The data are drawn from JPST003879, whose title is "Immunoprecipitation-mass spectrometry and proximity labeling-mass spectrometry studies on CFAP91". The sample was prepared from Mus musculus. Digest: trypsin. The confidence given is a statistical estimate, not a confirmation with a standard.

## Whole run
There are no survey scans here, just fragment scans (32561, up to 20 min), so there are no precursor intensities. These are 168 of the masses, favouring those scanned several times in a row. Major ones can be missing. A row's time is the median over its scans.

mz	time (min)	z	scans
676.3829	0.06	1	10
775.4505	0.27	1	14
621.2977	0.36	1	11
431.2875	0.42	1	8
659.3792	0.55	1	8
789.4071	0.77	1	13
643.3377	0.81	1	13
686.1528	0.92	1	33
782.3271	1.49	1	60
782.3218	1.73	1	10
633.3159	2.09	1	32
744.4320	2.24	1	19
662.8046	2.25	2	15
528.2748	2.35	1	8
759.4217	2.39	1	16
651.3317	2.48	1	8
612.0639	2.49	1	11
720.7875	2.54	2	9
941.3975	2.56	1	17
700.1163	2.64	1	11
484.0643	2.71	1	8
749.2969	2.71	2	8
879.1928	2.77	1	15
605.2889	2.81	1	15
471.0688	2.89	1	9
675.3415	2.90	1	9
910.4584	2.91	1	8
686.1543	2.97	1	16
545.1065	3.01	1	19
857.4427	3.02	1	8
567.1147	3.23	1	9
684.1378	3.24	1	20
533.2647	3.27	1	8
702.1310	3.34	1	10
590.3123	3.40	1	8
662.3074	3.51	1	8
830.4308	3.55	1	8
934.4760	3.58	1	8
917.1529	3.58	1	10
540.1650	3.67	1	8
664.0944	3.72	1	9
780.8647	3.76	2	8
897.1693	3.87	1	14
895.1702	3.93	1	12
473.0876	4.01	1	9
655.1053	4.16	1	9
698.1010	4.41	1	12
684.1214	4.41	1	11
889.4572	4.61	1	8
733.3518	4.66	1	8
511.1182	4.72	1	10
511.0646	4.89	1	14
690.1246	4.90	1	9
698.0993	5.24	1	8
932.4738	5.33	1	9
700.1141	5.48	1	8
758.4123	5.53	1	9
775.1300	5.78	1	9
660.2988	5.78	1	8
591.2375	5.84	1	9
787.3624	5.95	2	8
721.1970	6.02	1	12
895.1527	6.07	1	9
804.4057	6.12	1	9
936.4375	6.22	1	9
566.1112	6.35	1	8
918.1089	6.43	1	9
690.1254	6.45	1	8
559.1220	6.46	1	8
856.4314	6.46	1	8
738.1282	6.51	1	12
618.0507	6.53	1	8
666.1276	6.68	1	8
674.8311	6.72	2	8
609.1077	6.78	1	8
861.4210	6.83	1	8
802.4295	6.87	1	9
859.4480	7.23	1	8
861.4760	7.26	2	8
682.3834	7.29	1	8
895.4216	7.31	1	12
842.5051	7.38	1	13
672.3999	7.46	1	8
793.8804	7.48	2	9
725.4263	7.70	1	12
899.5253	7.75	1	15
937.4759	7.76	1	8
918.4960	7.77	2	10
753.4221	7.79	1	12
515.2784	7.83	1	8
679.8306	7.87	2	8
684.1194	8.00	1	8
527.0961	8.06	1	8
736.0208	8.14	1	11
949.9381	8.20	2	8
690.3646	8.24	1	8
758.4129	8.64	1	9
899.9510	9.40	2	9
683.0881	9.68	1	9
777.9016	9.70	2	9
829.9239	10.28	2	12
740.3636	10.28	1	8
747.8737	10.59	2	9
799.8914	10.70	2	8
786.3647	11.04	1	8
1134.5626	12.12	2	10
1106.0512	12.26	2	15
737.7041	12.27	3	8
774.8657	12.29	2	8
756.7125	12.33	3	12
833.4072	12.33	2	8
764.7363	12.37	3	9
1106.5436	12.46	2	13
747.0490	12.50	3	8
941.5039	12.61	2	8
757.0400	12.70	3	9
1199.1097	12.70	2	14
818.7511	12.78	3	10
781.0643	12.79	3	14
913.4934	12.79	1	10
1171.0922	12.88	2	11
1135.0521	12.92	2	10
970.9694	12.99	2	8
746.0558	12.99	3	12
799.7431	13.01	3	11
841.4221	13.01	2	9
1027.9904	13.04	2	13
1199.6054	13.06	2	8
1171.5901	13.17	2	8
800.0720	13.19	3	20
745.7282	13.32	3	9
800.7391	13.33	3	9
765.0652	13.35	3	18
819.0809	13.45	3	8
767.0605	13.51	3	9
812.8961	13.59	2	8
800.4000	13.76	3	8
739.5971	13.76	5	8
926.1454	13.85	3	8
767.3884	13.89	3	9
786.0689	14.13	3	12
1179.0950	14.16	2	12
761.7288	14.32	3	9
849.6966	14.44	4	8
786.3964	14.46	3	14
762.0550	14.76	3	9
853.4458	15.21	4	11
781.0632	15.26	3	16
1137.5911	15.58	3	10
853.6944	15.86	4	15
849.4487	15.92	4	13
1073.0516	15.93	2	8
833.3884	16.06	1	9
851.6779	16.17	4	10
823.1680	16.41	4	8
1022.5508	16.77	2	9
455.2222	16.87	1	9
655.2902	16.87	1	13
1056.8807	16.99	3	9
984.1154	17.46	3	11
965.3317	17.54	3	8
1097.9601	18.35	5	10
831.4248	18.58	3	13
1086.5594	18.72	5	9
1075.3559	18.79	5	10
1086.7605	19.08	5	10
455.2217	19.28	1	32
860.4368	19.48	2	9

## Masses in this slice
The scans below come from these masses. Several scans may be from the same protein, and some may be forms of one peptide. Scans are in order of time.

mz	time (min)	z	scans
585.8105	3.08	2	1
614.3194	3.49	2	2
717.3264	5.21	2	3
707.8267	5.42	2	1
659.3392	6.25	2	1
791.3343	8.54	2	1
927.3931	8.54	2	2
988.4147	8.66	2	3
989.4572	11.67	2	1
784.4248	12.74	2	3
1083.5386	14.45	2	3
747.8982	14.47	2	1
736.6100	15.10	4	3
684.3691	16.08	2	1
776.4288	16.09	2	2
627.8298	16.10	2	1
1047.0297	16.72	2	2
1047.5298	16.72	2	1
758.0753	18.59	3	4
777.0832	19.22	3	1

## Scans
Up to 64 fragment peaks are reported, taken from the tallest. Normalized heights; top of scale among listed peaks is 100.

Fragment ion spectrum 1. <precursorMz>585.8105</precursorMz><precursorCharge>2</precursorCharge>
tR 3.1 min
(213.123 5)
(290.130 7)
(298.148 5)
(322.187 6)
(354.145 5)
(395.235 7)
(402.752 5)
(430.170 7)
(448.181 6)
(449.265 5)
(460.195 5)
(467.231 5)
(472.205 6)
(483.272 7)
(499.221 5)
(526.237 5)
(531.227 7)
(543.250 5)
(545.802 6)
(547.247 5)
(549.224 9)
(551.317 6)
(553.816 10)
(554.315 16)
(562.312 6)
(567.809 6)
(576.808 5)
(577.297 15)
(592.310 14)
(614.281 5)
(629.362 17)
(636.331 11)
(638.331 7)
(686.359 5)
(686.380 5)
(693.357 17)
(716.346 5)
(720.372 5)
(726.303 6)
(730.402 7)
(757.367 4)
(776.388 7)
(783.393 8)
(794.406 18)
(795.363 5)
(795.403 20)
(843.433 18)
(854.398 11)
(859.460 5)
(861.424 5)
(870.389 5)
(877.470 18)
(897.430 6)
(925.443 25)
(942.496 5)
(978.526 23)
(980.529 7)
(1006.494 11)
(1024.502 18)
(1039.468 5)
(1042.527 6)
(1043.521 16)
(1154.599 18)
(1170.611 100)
Leading candidate: KTFTTGM(ox)AAVK - almost certain
From: Unconventional myosin-XVIIIa (Myo18a, Q9JMH9)
Fragment ions: 213.123 -> b2-NH3+, 553.816 -> parent-CH4SO++, 576.808 -> parent-H2O++, 577.297 -> parent-NH3++, 592.310 -> y6+, 629.362 -> y7-CH4SO+, 636.331 -> b6+, 693.357 -> y7+, 730.402 -> y8-CH4SO+, 776.388 -> y8-H2O+, 794.406 -> y8+, 854.398 -> b8+, 877.470 -> y9-CH4SO+, 925.443 -> b9+, 978.526 -> y10-CH4SO+, 1006.494 -> b10-H2O+, 1024.502 -> b10+, 1042.527 -> y10+, 1170.611 -> parent+

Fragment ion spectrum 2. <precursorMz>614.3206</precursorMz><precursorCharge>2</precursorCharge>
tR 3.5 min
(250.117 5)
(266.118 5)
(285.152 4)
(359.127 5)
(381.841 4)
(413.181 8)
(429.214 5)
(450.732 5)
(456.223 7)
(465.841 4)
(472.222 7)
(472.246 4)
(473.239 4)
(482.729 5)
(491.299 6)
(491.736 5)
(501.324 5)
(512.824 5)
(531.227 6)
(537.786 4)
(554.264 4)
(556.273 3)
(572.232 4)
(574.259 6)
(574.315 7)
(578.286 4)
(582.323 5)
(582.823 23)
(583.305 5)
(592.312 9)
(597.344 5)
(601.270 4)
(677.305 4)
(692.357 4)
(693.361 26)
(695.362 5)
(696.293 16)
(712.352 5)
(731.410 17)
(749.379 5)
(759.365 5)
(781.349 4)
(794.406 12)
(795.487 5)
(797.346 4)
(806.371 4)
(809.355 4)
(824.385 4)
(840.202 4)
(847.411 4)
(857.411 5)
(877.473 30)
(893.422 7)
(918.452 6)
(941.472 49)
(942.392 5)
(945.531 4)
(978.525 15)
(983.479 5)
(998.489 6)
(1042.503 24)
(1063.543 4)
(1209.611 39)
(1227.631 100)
Leading candidate: (cam)-KTFTTGM(ox)AAVK - about even; alternatively K(cam)TFTTGM(ox)AAVK - less likely
Positional isomers that this scan does not fully resolve.
From: Unconventional myosin-XVIIIa (Myo18a, Q9JMH9), if the peptide is right
Fragment ions, assuming the first: 456.223 -> b8++, 482.729 -> b9-H2O++, 491.736 -> b9++, 582.323 -> parent-CH4SO++, 592.312 -> y6+, 693.361 -> b6+, 794.406 -> y8+, 877.473 -> y9-CH4SO+, 893.422 -> b8-H2O+, 941.472 -> y9+, 978.525 -> y10-CH4SO+, 1227.631 -> parent+

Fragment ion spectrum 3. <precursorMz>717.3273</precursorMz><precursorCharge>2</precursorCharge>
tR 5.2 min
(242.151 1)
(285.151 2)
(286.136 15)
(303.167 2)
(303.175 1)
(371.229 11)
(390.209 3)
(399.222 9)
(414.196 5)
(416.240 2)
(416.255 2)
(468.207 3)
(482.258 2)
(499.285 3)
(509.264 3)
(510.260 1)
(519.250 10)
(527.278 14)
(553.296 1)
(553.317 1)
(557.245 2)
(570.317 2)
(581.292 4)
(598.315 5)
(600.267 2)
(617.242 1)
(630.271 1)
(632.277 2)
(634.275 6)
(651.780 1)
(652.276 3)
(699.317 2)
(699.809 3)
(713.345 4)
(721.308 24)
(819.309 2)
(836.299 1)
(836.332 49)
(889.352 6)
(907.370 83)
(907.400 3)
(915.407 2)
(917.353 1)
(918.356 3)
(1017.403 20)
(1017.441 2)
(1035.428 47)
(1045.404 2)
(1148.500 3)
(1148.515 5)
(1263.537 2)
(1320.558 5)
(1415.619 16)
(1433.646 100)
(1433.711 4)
Leading candidate: LGDLQADSDESQR - almost certain
From: Unconventional myosin-XVIIIa (Myo18a, Q9JMH9)
Fragment ions: 286.136 -> b3+, 303.175 -> y2+, 371.229 -> a4+, 390.209 -> y3+, 399.222 -> b4+, 414.196 -> GDLQ internal, 499.285 -> a5+, 509.264 -> b5-H2O+, 510.260 -> b5-NH3+, 519.250 -> y4+, 527.278 -> b5+, 570.317 -> a6+, 581.292 -> b6-NH3+, 598.315 -> b6+, 617.242 -> y5-NH3+, 632.277 -> y11++, 634.275 -> y5+, 651.780 -> y12-H2O++, 652.276 -> y12-NH3++, 713.345 -> b7+, 721.308 -> y6+, 819.309 -> y7-NH3+, 836.332 -> y7+, 889.352 -> y8-H2O+, 907.370 -> y8+, 915.407 -> b9+, 1035.428 -> y9+, 1148.515 -> y10+, 1263.537 -> y11+, 1320.558 -> y12+, 1433.646 -> parent+

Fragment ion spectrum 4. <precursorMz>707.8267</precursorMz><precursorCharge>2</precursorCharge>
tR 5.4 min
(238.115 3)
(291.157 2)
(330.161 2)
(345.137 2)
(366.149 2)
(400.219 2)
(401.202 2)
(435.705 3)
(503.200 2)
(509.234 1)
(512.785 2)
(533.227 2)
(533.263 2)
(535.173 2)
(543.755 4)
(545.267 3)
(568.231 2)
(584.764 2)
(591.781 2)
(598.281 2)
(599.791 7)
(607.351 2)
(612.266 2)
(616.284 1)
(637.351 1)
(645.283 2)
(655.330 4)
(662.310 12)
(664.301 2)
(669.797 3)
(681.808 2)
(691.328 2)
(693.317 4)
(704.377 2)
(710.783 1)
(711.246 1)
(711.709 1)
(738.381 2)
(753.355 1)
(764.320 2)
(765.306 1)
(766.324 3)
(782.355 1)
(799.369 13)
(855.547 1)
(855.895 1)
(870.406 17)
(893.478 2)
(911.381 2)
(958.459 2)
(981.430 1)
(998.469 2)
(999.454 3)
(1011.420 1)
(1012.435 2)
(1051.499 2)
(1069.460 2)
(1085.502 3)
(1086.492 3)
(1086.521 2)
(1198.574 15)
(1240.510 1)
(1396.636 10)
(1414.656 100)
Leading candidate: SELSQAHEETQR - almost certain
From: Unconventional myosin-XVIIIa (Myo18a, Q9JMH9)
Fragment ions: 330.161 -> b3+, 400.219 -> LSQA internal, 435.705 -> y7++, 533.263 -> y4+, 545.267 -> b5+, 598.281 -> b6-H2O+, 599.791 -> y10++, 612.266 -> b11-NH3++, 616.284 -> b6+, 645.283 -> y5-NH3+, 662.310 -> y5+, 753.355 -> b7+, 782.355 -> y6-NH3+, 799.369 -> y6+, 870.406 -> y7+, 981.430 -> y8-NH3+, 998.469 -> y8+, 1011.420 -> b9+, 1085.502 -> y9+, 1198.574 -> y10+, 1414.656 -> parent+

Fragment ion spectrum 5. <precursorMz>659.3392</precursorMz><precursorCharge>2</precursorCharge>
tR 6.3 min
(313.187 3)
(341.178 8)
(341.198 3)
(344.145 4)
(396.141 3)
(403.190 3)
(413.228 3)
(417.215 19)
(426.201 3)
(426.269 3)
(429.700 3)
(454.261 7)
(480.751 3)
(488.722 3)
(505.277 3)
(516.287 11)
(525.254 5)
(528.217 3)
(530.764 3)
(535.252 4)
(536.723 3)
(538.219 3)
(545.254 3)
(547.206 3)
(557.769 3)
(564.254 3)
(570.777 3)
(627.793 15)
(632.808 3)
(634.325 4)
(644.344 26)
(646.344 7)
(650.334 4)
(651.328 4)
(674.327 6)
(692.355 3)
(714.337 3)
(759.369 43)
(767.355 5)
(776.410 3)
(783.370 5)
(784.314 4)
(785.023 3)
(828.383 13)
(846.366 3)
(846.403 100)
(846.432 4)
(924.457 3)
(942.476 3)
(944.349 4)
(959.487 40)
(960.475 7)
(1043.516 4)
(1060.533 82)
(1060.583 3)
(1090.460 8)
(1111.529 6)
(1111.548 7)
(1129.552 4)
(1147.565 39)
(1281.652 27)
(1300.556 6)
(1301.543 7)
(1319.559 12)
Leading candidate: (cam)-LSTLSDQVNQR - highly likely
From: Unconventional myosin-XVIIIa (Myo18a, Q9JMH9)
Fragment ions: 341.178 -> b3-H2O+, 417.215 -> y3+, 454.261 -> b4-H2O+, 516.287 -> y4+, 530.764 -> y9++, 644.344 -> y5+, 650.334 -> parent-H2O++, 674.327 -> b6+, 759.369 -> y6+, 828.383 -> y7-H2O+, 846.403 -> y7+, 959.487 -> y8+, 1043.516 -> y9-NH3+, 1060.533 -> y9+, 1129.552 -> y10-H2O+, 1147.565 -> y10+

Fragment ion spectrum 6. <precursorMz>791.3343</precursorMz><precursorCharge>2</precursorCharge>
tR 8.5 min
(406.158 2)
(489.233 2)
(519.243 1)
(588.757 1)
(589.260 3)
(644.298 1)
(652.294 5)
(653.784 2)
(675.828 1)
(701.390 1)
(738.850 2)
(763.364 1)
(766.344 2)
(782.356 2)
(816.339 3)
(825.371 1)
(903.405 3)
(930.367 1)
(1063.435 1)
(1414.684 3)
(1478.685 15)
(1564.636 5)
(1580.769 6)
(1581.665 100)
Leading candidate: FEELC(cam)HNYAQDR - highly likely
From: Unconventional myosin-XVIIIa (Myo18a, Q9JMH9)
Fragment ions: 406.158 -> b3+, 489.233 -> y4+, 519.243 -> b4+, 588.757 -> y9++, 652.294 -> y5+, 766.344 -> y6+, 816.339 -> b6+, 903.405 -> y7+, 930.367 -> b7+, 1063.435 -> y8+, 1581.665 -> parent+

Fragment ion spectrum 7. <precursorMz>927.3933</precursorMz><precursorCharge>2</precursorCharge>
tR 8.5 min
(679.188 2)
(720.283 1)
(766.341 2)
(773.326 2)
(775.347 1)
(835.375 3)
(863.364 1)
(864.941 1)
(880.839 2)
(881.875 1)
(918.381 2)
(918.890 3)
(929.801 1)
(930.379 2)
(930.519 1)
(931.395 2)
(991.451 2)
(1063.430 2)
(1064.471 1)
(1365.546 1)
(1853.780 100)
Leading candidate: GASFE(cam)ELC(cam)HNYAQDR - less likely; alternatively GASFEE(cam)LC(cam)HNYAQDR - less likely; alternatively (cam)-GASFEELC(cam)HNYAQDR - less likely
Positional isomers that this scan does not fully resolve.
From: Unconventional myosin-XVIIIa (Myo18a, Q9JMH9), if the peptide is right
Fragment ions, assuming the first: 766.341 -> y6+, 863.364 -> y13++, 918.381 -> parent-H2O++, 918.890 -> parent-NH3++, 1063.430 -> y8+, 1365.546 -> b11+, 1853.780 -> parent+

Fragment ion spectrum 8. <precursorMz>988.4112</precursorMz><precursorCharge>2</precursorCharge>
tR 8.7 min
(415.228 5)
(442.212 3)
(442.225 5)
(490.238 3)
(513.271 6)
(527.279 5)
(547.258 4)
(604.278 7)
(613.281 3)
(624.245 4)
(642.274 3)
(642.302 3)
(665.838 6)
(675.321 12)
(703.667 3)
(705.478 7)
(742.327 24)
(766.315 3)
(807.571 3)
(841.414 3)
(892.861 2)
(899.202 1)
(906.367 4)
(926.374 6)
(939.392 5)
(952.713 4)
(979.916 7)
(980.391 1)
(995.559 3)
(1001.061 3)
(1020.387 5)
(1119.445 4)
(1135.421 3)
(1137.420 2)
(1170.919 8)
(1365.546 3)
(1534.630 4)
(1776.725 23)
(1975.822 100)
Leading candidate: (cam)-AAEINGEVDDDDAGGEWR - more likely than not
From: Unconventional myosin-XVIIIa (Myo18a, Q9JMH9), if the peptide is right
Fragment ions: 442.225 -> b4+, 490.238 -> y3+, 547.258 -> y4+, 604.278 -> y5+, 613.281 -> b6+, 675.321 -> y6+, 742.327 -> b7+, 841.414 -> b8+, 939.392 -> b9-NH3+, 979.916 -> parent-NH3++, 1020.387 -> y9+, 1135.421 -> y10+, 1776.725 -> y16+, 1975.822 -> parent+

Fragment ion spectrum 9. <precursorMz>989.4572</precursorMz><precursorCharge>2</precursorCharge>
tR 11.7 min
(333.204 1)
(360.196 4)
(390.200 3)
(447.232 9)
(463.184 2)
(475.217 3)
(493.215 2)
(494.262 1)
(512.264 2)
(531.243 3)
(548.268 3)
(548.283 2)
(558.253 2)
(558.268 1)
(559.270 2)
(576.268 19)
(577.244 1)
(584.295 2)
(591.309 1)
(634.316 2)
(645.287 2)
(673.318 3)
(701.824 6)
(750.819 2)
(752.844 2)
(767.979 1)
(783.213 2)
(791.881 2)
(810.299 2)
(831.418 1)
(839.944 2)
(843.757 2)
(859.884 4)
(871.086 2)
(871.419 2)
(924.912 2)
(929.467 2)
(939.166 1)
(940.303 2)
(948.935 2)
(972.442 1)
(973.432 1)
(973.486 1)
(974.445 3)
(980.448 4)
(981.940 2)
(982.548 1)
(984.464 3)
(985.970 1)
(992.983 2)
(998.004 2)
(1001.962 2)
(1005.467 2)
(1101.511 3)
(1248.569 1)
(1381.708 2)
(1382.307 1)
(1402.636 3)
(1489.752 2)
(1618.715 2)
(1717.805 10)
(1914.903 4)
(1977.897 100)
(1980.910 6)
Leading candidate: M(ox)IVDTPGFQNPEWGGSAR - almost certain
From: Unconventional myosin-XVIIIa (Myo18a, Q9JMH9)
Fragment ions: 360.196 -> b3+, 390.200 -> y4+, 447.232 -> y5+, 475.217 -> b4+, 548.268 -> a5+, 558.253 -> b5-H2O+, 576.268 -> b5+, 673.318 -> b6+, 701.824 -> y13++, 973.432 -> y9+, 980.448 -> parent-H2O++, 1005.467 -> b9+, 1101.511 -> y10+, 1248.569 -> y11+, 1402.636 -> y13+, 1618.715 -> y15+, 1717.805 -> y16+, 1977.897 -> parent+

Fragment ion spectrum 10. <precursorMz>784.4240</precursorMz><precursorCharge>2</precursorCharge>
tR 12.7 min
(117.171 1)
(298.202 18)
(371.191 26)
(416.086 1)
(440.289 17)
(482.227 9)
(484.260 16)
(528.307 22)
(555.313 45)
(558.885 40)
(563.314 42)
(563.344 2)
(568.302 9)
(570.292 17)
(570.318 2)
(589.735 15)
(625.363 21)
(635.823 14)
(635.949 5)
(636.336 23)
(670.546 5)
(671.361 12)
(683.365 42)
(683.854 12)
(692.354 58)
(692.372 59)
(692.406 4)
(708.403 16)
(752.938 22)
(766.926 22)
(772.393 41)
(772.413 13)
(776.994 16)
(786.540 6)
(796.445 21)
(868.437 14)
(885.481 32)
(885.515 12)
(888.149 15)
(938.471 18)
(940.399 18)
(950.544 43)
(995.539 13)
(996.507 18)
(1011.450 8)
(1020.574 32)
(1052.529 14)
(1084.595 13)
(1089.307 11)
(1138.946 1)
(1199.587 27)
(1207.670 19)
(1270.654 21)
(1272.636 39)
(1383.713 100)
Leading candidate: ALLADAQIM(ox)LDHLK - almost certain
From: Unconventional myosin-XVIIIa (Myo18a, Q9JMH9)
Fragment ions: 371.191 -> LADA internal, 555.313 -> b6+, 625.363 -> y5+, 635.823 -> y11++, 683.365 -> b7+, 683.854 -> y12-NH3++, 692.372 -> y12++, 708.403 -> y6-CH4SO+, 772.393 -> y6+, 796.445 -> b8+, 868.437 -> y7-NH3+, 885.481 -> y7+, 995.539 -> y8-H2O+, 996.507 -> y8-NH3+, 1020.574 -> y9-CH4SO+, 1084.595 -> y9+, 1199.587 -> y10+, 1270.654 -> y11+, 1383.713 -> y12+

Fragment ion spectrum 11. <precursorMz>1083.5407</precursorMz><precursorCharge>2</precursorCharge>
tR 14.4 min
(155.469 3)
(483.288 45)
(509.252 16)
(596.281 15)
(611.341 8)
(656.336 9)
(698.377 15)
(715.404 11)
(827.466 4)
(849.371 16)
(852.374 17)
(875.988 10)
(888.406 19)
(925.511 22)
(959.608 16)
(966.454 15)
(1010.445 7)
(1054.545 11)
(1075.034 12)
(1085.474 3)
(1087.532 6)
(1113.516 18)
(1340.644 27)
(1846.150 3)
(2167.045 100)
Leading candidate: (cam)-LQALQSQVEFLEQSM(ox)VDK - about even
From: Unconventional myosin-XVIIIa (Myo18a, Q9JMH9), if the peptide is right
Fragment ions: 483.288 -> b4+, 611.341 -> b5+, 698.377 -> b6+, 852.374 -> y7+, 925.511 -> b8+, 1054.545 -> b9+, 1075.034 -> parent-NH3++, 1340.644 -> y11+

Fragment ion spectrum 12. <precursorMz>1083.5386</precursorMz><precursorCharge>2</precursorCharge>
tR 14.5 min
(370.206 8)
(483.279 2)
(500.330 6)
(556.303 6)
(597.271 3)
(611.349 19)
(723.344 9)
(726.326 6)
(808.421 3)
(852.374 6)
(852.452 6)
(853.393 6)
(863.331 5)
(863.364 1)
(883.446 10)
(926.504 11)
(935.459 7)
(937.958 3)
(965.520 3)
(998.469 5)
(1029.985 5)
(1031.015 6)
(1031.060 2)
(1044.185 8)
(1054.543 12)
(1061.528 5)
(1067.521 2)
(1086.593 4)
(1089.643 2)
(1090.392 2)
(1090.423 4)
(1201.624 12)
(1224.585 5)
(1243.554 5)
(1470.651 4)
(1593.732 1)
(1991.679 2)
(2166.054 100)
Leading candidate: (cam)-LQALQSQVEFLEQSM(ox)VDK - about even
From: Unconventional myosin-XVIIIa (Myo18a, Q9JMH9), if the peptide is right
Fragment ions: 370.206 -> b3+, 611.349 -> b5+, 723.344 -> y6+, 726.326 -> y12-NH3++, 808.421 -> b7-H2O+, 852.374 -> y7+, 998.469 -> y17++, 1054.543 -> b9+, 1201.624 -> b10+, 2166.054 -> parent+

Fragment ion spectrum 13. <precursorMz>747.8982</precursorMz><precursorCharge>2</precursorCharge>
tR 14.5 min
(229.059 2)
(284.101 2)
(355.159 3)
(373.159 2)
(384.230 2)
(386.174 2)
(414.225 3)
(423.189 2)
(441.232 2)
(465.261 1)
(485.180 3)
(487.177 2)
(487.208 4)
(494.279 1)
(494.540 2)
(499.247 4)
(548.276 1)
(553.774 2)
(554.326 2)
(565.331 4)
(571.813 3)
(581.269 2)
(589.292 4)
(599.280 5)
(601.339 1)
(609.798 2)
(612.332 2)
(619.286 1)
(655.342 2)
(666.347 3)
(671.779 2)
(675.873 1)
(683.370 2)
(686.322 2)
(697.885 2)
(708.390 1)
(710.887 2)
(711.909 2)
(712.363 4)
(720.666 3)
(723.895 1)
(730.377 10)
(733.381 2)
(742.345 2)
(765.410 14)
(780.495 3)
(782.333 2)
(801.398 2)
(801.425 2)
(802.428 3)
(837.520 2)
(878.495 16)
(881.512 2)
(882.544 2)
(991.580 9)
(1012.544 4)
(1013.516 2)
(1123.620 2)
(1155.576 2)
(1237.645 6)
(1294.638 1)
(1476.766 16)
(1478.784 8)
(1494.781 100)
Leading candidate: EKDMLLAEAFSLK - almost certain
From: Unconventional myosin-XVIIIa (Myo18a, Q9JMH9)
Fragment ions: 355.159 -> b3-H2O+, 565.331 -> y5+, 599.280 -> b5-H2O+, 683.370 -> y12++, 712.363 -> b6-H2O+, 730.377 -> b6+, 765.410 -> y7+, 878.495 -> y8+, 991.580 -> y9+, 1237.645 -> y11+, 1494.781 -> parent+

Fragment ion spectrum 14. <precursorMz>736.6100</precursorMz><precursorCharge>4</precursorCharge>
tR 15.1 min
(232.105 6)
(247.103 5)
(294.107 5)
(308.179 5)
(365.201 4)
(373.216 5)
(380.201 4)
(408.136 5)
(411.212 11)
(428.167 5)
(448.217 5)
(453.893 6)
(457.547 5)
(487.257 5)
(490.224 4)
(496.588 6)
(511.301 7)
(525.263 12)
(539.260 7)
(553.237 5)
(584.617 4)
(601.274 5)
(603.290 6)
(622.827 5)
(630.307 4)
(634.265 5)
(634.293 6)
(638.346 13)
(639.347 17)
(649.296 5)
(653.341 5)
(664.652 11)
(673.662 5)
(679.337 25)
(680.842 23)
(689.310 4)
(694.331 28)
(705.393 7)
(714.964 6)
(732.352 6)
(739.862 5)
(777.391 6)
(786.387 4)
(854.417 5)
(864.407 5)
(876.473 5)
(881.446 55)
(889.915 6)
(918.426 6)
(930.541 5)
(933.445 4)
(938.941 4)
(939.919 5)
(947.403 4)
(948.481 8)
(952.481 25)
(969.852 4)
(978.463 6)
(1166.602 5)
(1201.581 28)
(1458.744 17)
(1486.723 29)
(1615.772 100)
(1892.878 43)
Leading candidate: HFLLGHSHGTNWVEYNVAGWLNYTK - almost certain
From: Unconventional myosin-XVIIIa (Myo18a, Q9JMH9)
Fragment ions: 380.201 -> b3-H2O+, 448.217 -> YNVA internal, 511.301 -> b4+, 525.263 -> y4+, 539.260 -> b14+++, 638.346 -> y5+, 664.652 -> b17+++, 694.331 -> b12++, 732.352 -> parent-NH3++++, 881.446 -> y7+, 889.915 -> b15++, 952.481 -> y8+, 1201.581 -> b11+, 1486.723 -> b13+, 1615.772 -> b14+, 1892.878 -> b16+

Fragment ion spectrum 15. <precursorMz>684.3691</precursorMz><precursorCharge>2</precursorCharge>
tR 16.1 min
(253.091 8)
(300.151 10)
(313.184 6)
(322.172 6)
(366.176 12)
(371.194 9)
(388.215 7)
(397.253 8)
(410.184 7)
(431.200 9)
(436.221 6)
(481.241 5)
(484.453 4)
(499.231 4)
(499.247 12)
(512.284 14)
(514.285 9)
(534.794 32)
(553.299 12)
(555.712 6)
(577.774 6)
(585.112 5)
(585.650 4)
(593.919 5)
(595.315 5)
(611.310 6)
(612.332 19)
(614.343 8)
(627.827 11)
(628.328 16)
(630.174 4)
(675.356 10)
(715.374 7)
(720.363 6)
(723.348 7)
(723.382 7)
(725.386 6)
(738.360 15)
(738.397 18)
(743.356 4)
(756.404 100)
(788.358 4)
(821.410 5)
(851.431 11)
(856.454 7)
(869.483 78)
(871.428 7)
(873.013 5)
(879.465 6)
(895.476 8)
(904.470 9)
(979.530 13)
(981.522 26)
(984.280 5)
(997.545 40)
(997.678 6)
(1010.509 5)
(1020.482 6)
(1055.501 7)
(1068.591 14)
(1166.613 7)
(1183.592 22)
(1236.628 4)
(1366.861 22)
Leading candidate: LADAQIMLDHLK - almost certain
From: Unconventional myosin-XVIIIa (Myo18a, Q9JMH9)
Fragment ions: 253.091 -> DH internal, 300.151 -> b3+, 313.184 -> AQI internal, 366.176 -> LDH internal, 371.194 -> b4+, 397.253 -> y3+, 481.241 -> b5-H2O+, 499.247 -> b5+, 512.284 -> y4+, 534.794 -> y9++, 595.315 -> b6-NH3+, 611.310 -> b11++, 612.332 -> b6+, 627.827 -> y11++, 628.328 -> y11++ 13C, 675.356 -> parent-H2O++, 738.397 -> y6-H2O+, 756.404 -> y6+, 856.454 -> b8+, 869.483 -> y7+, 979.530 -> y8-H2O+, 997.545 -> y8+, 1068.591 -> y9+, 1183.592 -> y10+, 1236.628 -> y11-H2O+

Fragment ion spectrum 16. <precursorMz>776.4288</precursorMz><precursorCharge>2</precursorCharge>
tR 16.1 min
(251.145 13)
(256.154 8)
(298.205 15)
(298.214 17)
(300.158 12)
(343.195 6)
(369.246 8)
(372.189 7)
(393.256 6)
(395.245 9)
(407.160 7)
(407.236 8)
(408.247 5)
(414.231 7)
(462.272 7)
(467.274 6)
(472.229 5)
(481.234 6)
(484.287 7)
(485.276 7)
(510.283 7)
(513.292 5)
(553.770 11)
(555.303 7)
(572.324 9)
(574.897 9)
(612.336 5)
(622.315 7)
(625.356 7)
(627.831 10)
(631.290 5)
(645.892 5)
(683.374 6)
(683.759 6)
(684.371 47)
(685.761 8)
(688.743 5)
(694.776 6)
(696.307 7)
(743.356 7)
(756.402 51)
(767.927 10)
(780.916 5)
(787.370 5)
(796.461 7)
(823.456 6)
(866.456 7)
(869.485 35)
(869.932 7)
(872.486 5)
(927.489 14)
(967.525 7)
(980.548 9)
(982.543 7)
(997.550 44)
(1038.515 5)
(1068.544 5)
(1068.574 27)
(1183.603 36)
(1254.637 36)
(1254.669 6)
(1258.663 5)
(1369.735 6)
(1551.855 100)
Against scan 10, this peptide measures about 15.99 Da lighter. The peaks in common include scan 10's b6+, b7+, b8+ and y5+. Moved by the same mass, divided by the ion's charge: that scan's y6+ to 756.402, y7+ to 869.485, y10+ to 1183.603, y11+ to 1254.637, y11++ to 627.831.
Leading candidate: ALLADAQIMLDHLK - almost certain
From: Unconventional myosin-XVIIIa (Myo18a, Q9JMH9)
Fragment ions: 298.214 -> b3+, 369.246 -> b4+, 555.303 -> b6+, 625.356 -> y5+, 627.831 -> y11++, 683.374 -> b7+, 684.371 -> y12++, 756.402 -> y6+, 767.927 -> parent-NH3++, 796.461 -> b8+, 869.485 -> y7+, 927.489 -> b9+, 997.550 -> y8+, 1068.574 -> y9+, 1183.603 -> y10+, 1254.637 -> y11+

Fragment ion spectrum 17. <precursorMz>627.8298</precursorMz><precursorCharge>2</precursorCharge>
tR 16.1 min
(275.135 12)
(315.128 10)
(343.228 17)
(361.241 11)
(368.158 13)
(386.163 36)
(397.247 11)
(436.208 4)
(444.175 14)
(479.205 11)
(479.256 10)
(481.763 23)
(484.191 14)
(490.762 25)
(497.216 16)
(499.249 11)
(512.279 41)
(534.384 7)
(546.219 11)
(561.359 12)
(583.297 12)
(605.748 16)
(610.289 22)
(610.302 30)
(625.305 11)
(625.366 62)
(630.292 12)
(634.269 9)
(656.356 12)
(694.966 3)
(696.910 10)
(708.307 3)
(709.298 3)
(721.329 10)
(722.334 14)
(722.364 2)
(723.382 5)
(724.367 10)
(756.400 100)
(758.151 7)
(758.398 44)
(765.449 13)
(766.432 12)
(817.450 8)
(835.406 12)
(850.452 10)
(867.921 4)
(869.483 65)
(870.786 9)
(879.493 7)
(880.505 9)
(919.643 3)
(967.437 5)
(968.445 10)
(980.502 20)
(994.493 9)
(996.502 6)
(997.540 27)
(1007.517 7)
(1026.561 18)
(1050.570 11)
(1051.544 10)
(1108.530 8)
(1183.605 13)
Against scan 15, this peptide measures about 113.08 Da lighter. The peaks in common include that scan's y3+, y4+, y6+, y7+, y8+ and y10+. Shifted by that mass: scan 15's b5+ to 386.163 (b4+ here), b6+ to 499.249 (b5+ here).
Leading candidate: ADAQIMLDHLK - almost certain
From: Unconventional myosin-XVIIIa (Myo18a, Q9JMH9)
Fragment ions: 315.128 -> DAQ internal, 368.158 -> b4-H2O+, 386.163 -> b4+, 397.247 -> y3+, 479.256 -> LDHL internal, 490.762 -> y8-NH3++, 497.216 -> MLDH internal, 499.249 -> b5+, 512.279 -> y4+, 583.297 -> y10-H2O++, 625.366 -> y5+, 630.292 -> b6+, 756.400 -> y6+, 869.483 -> y7+, 997.540 -> y8+, 1050.570 -> y9-H2O+, 1051.544 -> y9-NH3+, 1108.530 -> b10+, 1183.605 -> y10+

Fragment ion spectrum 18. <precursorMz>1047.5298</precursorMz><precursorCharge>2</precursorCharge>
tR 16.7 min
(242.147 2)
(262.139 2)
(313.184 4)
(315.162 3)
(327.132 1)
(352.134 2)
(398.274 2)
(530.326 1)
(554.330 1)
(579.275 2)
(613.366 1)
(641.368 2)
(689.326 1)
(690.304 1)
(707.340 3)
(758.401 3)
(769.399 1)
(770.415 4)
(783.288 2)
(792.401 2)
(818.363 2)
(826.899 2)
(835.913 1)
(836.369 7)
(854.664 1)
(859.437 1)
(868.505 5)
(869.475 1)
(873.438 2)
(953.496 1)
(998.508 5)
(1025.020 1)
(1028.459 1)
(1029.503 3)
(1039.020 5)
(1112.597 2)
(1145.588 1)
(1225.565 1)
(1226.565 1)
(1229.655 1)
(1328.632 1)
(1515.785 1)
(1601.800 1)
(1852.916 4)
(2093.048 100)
Leading candidate: LQALQSQ(deam)VEFLEQSMVDK - highly likely
From: Unconventional myosin-XVIIIa (Myo18a, Q9JMH9)
Fragment ions: 242.147 -> b2+, 262.139 -> y2+, 313.184 -> b3+, 554.330 -> b5+, 579.275 -> y5+, 613.366 -> a6+, 641.368 -> b6+, 689.326 -> y6-H2O+, 690.304 -> y6-NH3+, 707.340 -> y6+, 770.415 -> b7+, 818.363 -> y7-H2O+, 836.369 -> y7+, 869.475 -> b8+, 998.508 -> b9+, 1039.020 -> parent-NH3++, 1145.588 -> b10+, 1225.565 -> y10+, 1226.565 -> y10+ 13C, 1515.785 -> b13+, 1852.916 -> y16+

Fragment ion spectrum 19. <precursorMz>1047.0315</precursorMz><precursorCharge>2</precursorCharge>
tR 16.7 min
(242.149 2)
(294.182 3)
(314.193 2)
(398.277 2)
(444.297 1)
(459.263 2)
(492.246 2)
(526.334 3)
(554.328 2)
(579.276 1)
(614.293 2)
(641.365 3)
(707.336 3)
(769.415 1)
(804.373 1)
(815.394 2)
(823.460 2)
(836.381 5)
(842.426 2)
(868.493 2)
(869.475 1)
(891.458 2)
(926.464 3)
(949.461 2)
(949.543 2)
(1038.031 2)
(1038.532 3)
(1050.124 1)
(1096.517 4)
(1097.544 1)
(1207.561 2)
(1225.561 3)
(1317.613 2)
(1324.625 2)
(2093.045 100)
Against scan 18, the neutral mass is about 1.00 Da lighter. The peaks in common include scan 18's b2+, b5+, b6+, y5+, y6+, y7+ and y10+. Moved by the same mass: scan 18's b7+ to 769.415, b8+ to 868.493.
Leading candidate: LQALQSQVEFLEQSMVDK - almost certain
From: Unconventional myosin-XVIIIa (Myo18a, Q9JMH9)
Fragment ions: 242.149 -> b2+, 492.246 -> y4+, 526.334 -> a5+, 554.328 -> b5+, 579.276 -> y5+, 641.365 -> b6+, 707.336 -> y6+, 769.415 -> b7+, 836.381 -> y7+, 868.493 -> b8+, 926.464 -> y16++, 949.461 -> y8+, 1038.031 -> parent-H2O++, 1038.532 -> parent-NH3++, 1096.517 -> y9+, 1207.561 -> y10-H2O+, 1225.561 -> y10+, 1324.625 -> y11+, 2093.045 -> parent+

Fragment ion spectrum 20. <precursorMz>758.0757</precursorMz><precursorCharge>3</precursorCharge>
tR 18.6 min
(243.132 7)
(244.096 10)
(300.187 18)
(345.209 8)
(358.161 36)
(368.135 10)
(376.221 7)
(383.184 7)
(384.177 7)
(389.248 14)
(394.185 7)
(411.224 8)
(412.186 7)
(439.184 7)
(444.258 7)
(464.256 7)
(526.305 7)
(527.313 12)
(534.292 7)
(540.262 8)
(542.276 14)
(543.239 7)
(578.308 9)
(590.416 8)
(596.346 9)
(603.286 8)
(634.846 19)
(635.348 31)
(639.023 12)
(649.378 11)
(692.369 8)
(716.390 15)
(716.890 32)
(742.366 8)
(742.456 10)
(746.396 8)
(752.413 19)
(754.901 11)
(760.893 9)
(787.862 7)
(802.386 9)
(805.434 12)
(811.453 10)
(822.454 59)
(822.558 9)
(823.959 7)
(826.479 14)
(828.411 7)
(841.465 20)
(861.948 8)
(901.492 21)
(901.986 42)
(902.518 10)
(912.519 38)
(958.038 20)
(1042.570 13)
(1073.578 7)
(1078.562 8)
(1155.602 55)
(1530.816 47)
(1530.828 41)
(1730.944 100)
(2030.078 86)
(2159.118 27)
Leading candidate: LEDLASLVYLNESSVLHTLR - almost certain
From: Unconventional myosin-XVIIIa (Myo18a, Q9JMH9)
Fragment ions: 243.132 -> b2+, 358.161 -> b3+, 376.221 -> LVY internal, 389.248 -> y3+, 526.305 -> y4+, 542.276 -> b5+, 578.308 -> y10++, 634.846 -> y11++, 639.023 -> y17+++, 716.390 -> y12++, 752.413 -> parent-NH3+++, 822.454 -> y14++, 841.465 -> b8+, 901.492 -> y16++, 901.986 -> y16++ 13C, 912.519 -> y8+, 958.038 -> y17++, 1155.602 -> y10+, 1530.828 -> y13+, 1730.944 -> y15+, 2030.078 -> y18+, 2159.118 -> y19+

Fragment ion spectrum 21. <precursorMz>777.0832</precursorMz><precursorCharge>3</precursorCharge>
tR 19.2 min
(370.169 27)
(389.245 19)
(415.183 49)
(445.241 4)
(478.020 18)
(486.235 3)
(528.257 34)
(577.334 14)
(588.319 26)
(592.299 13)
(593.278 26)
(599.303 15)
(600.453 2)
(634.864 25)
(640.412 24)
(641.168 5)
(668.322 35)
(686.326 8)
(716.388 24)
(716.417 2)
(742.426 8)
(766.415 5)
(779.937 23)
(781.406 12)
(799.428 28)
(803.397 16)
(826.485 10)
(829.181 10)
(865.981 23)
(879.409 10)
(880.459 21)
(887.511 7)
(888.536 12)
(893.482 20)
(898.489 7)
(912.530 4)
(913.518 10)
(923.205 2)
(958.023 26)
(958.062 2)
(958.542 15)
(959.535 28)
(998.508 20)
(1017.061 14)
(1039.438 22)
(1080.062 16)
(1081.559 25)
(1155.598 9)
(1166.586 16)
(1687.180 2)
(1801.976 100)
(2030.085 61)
Relative to scan 20, this peptide measures about 57.02 Da heavier. The peaks in common include that scan's y3+, y8+, y10+, y12++, y17++ and y18+. Shifted by that mass: scan 20's b3+ to 415.183, b5+ to 599.303, b8+ to 898.489.
Leading candidate: (cam)-LEDLASLVYLNESSVLHTLR - highly likely
From: Unconventional myosin-XVIIIa (Myo18a, Q9JMH9)
Fragment ions: 389.245 -> y3+, 415.183 -> b3+, 528.257 -> b4+, 599.303 -> b5+, 668.322 -> b6-H2O+, 686.326 -> b6+, 716.388 -> y12++, 781.406 -> b7-H2O+, 799.428 -> b7+, 865.981 -> y15++, 898.489 -> b8+, 912.530 -> y8+, 958.023 -> y17++, 1080.062 -> y19++, 1155.598 -> y10+, 1801.976 -> y16+, 2030.085 -> y18+

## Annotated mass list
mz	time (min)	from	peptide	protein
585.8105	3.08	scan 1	KTFTTGM(ox)AAVK	Myo18a
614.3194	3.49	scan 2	(cam)-KTFTTGM(ox)AAVK (only a guess)	Myo18a, if the peptide is right
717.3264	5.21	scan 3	LGDLQADSDESQR	Myo18a
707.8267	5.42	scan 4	SELSQAHEETQR	Myo18a
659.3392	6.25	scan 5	(cam)-LSTLSDQVNQR	Myo18a
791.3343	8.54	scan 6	FEELC(cam)HNYAQDR	Myo18a
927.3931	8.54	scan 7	GASFE(cam)ELC(cam)HNYAQDR (only a guess)	Myo18a, if the peptide is right
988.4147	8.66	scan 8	(cam)-AAEINGEVDDDDAGGEWR (uncertain)	Myo18a, if the peptide is right
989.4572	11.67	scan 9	M(ox)IVDTPGFQNPEWGGSAR	Myo18a
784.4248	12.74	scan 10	ALLADAQIM(ox)LDHLK	Myo18a
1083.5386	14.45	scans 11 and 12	(cam)-LQALQSQVEFLEQSM(ox)VDK (only a guess)	Myo18a, if the peptide is right
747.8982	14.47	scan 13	EKDMLLAEAFSLK	Myo18a
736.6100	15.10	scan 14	HFLLGHSHGTNWVEYNVAGWLNYTK	Myo18a
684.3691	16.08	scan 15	LADAQIMLDHLK	Myo18a
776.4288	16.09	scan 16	ALLADAQIMLDHLK	Myo18a
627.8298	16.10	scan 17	ADAQIMLDHLK	Myo18a
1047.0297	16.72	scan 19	LQALQSQVEFLEQSMVDK	Myo18a
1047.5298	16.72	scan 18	LQALQSQ(deam)VEFLEQSMVDK	Myo18a
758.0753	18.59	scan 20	LEDLASLVYLNESSVLHTLR	Myo18a
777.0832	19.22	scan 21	(cam)-LEDLASLVYLNESSVLHTLR	Myo18a

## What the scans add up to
- Scans 1, 3, 4, 5, 6, 9, 10, 13, 14, 15, 16, 17, 18, 19, 20 and 21: 13 peptides of Unconventional myosin-XVIIIa (Myo18a, Q9JMH9). These scans cover residues 407-426, 784-801, 805-816, 922-946, 1003-1013, 1407-1419, 1461-1472, 1483-1495, 1632-1642, 1659-1672 and 1793-1810 of its 2050 residues. Scans 2, 7, 8, 11 and 12 may belong here too.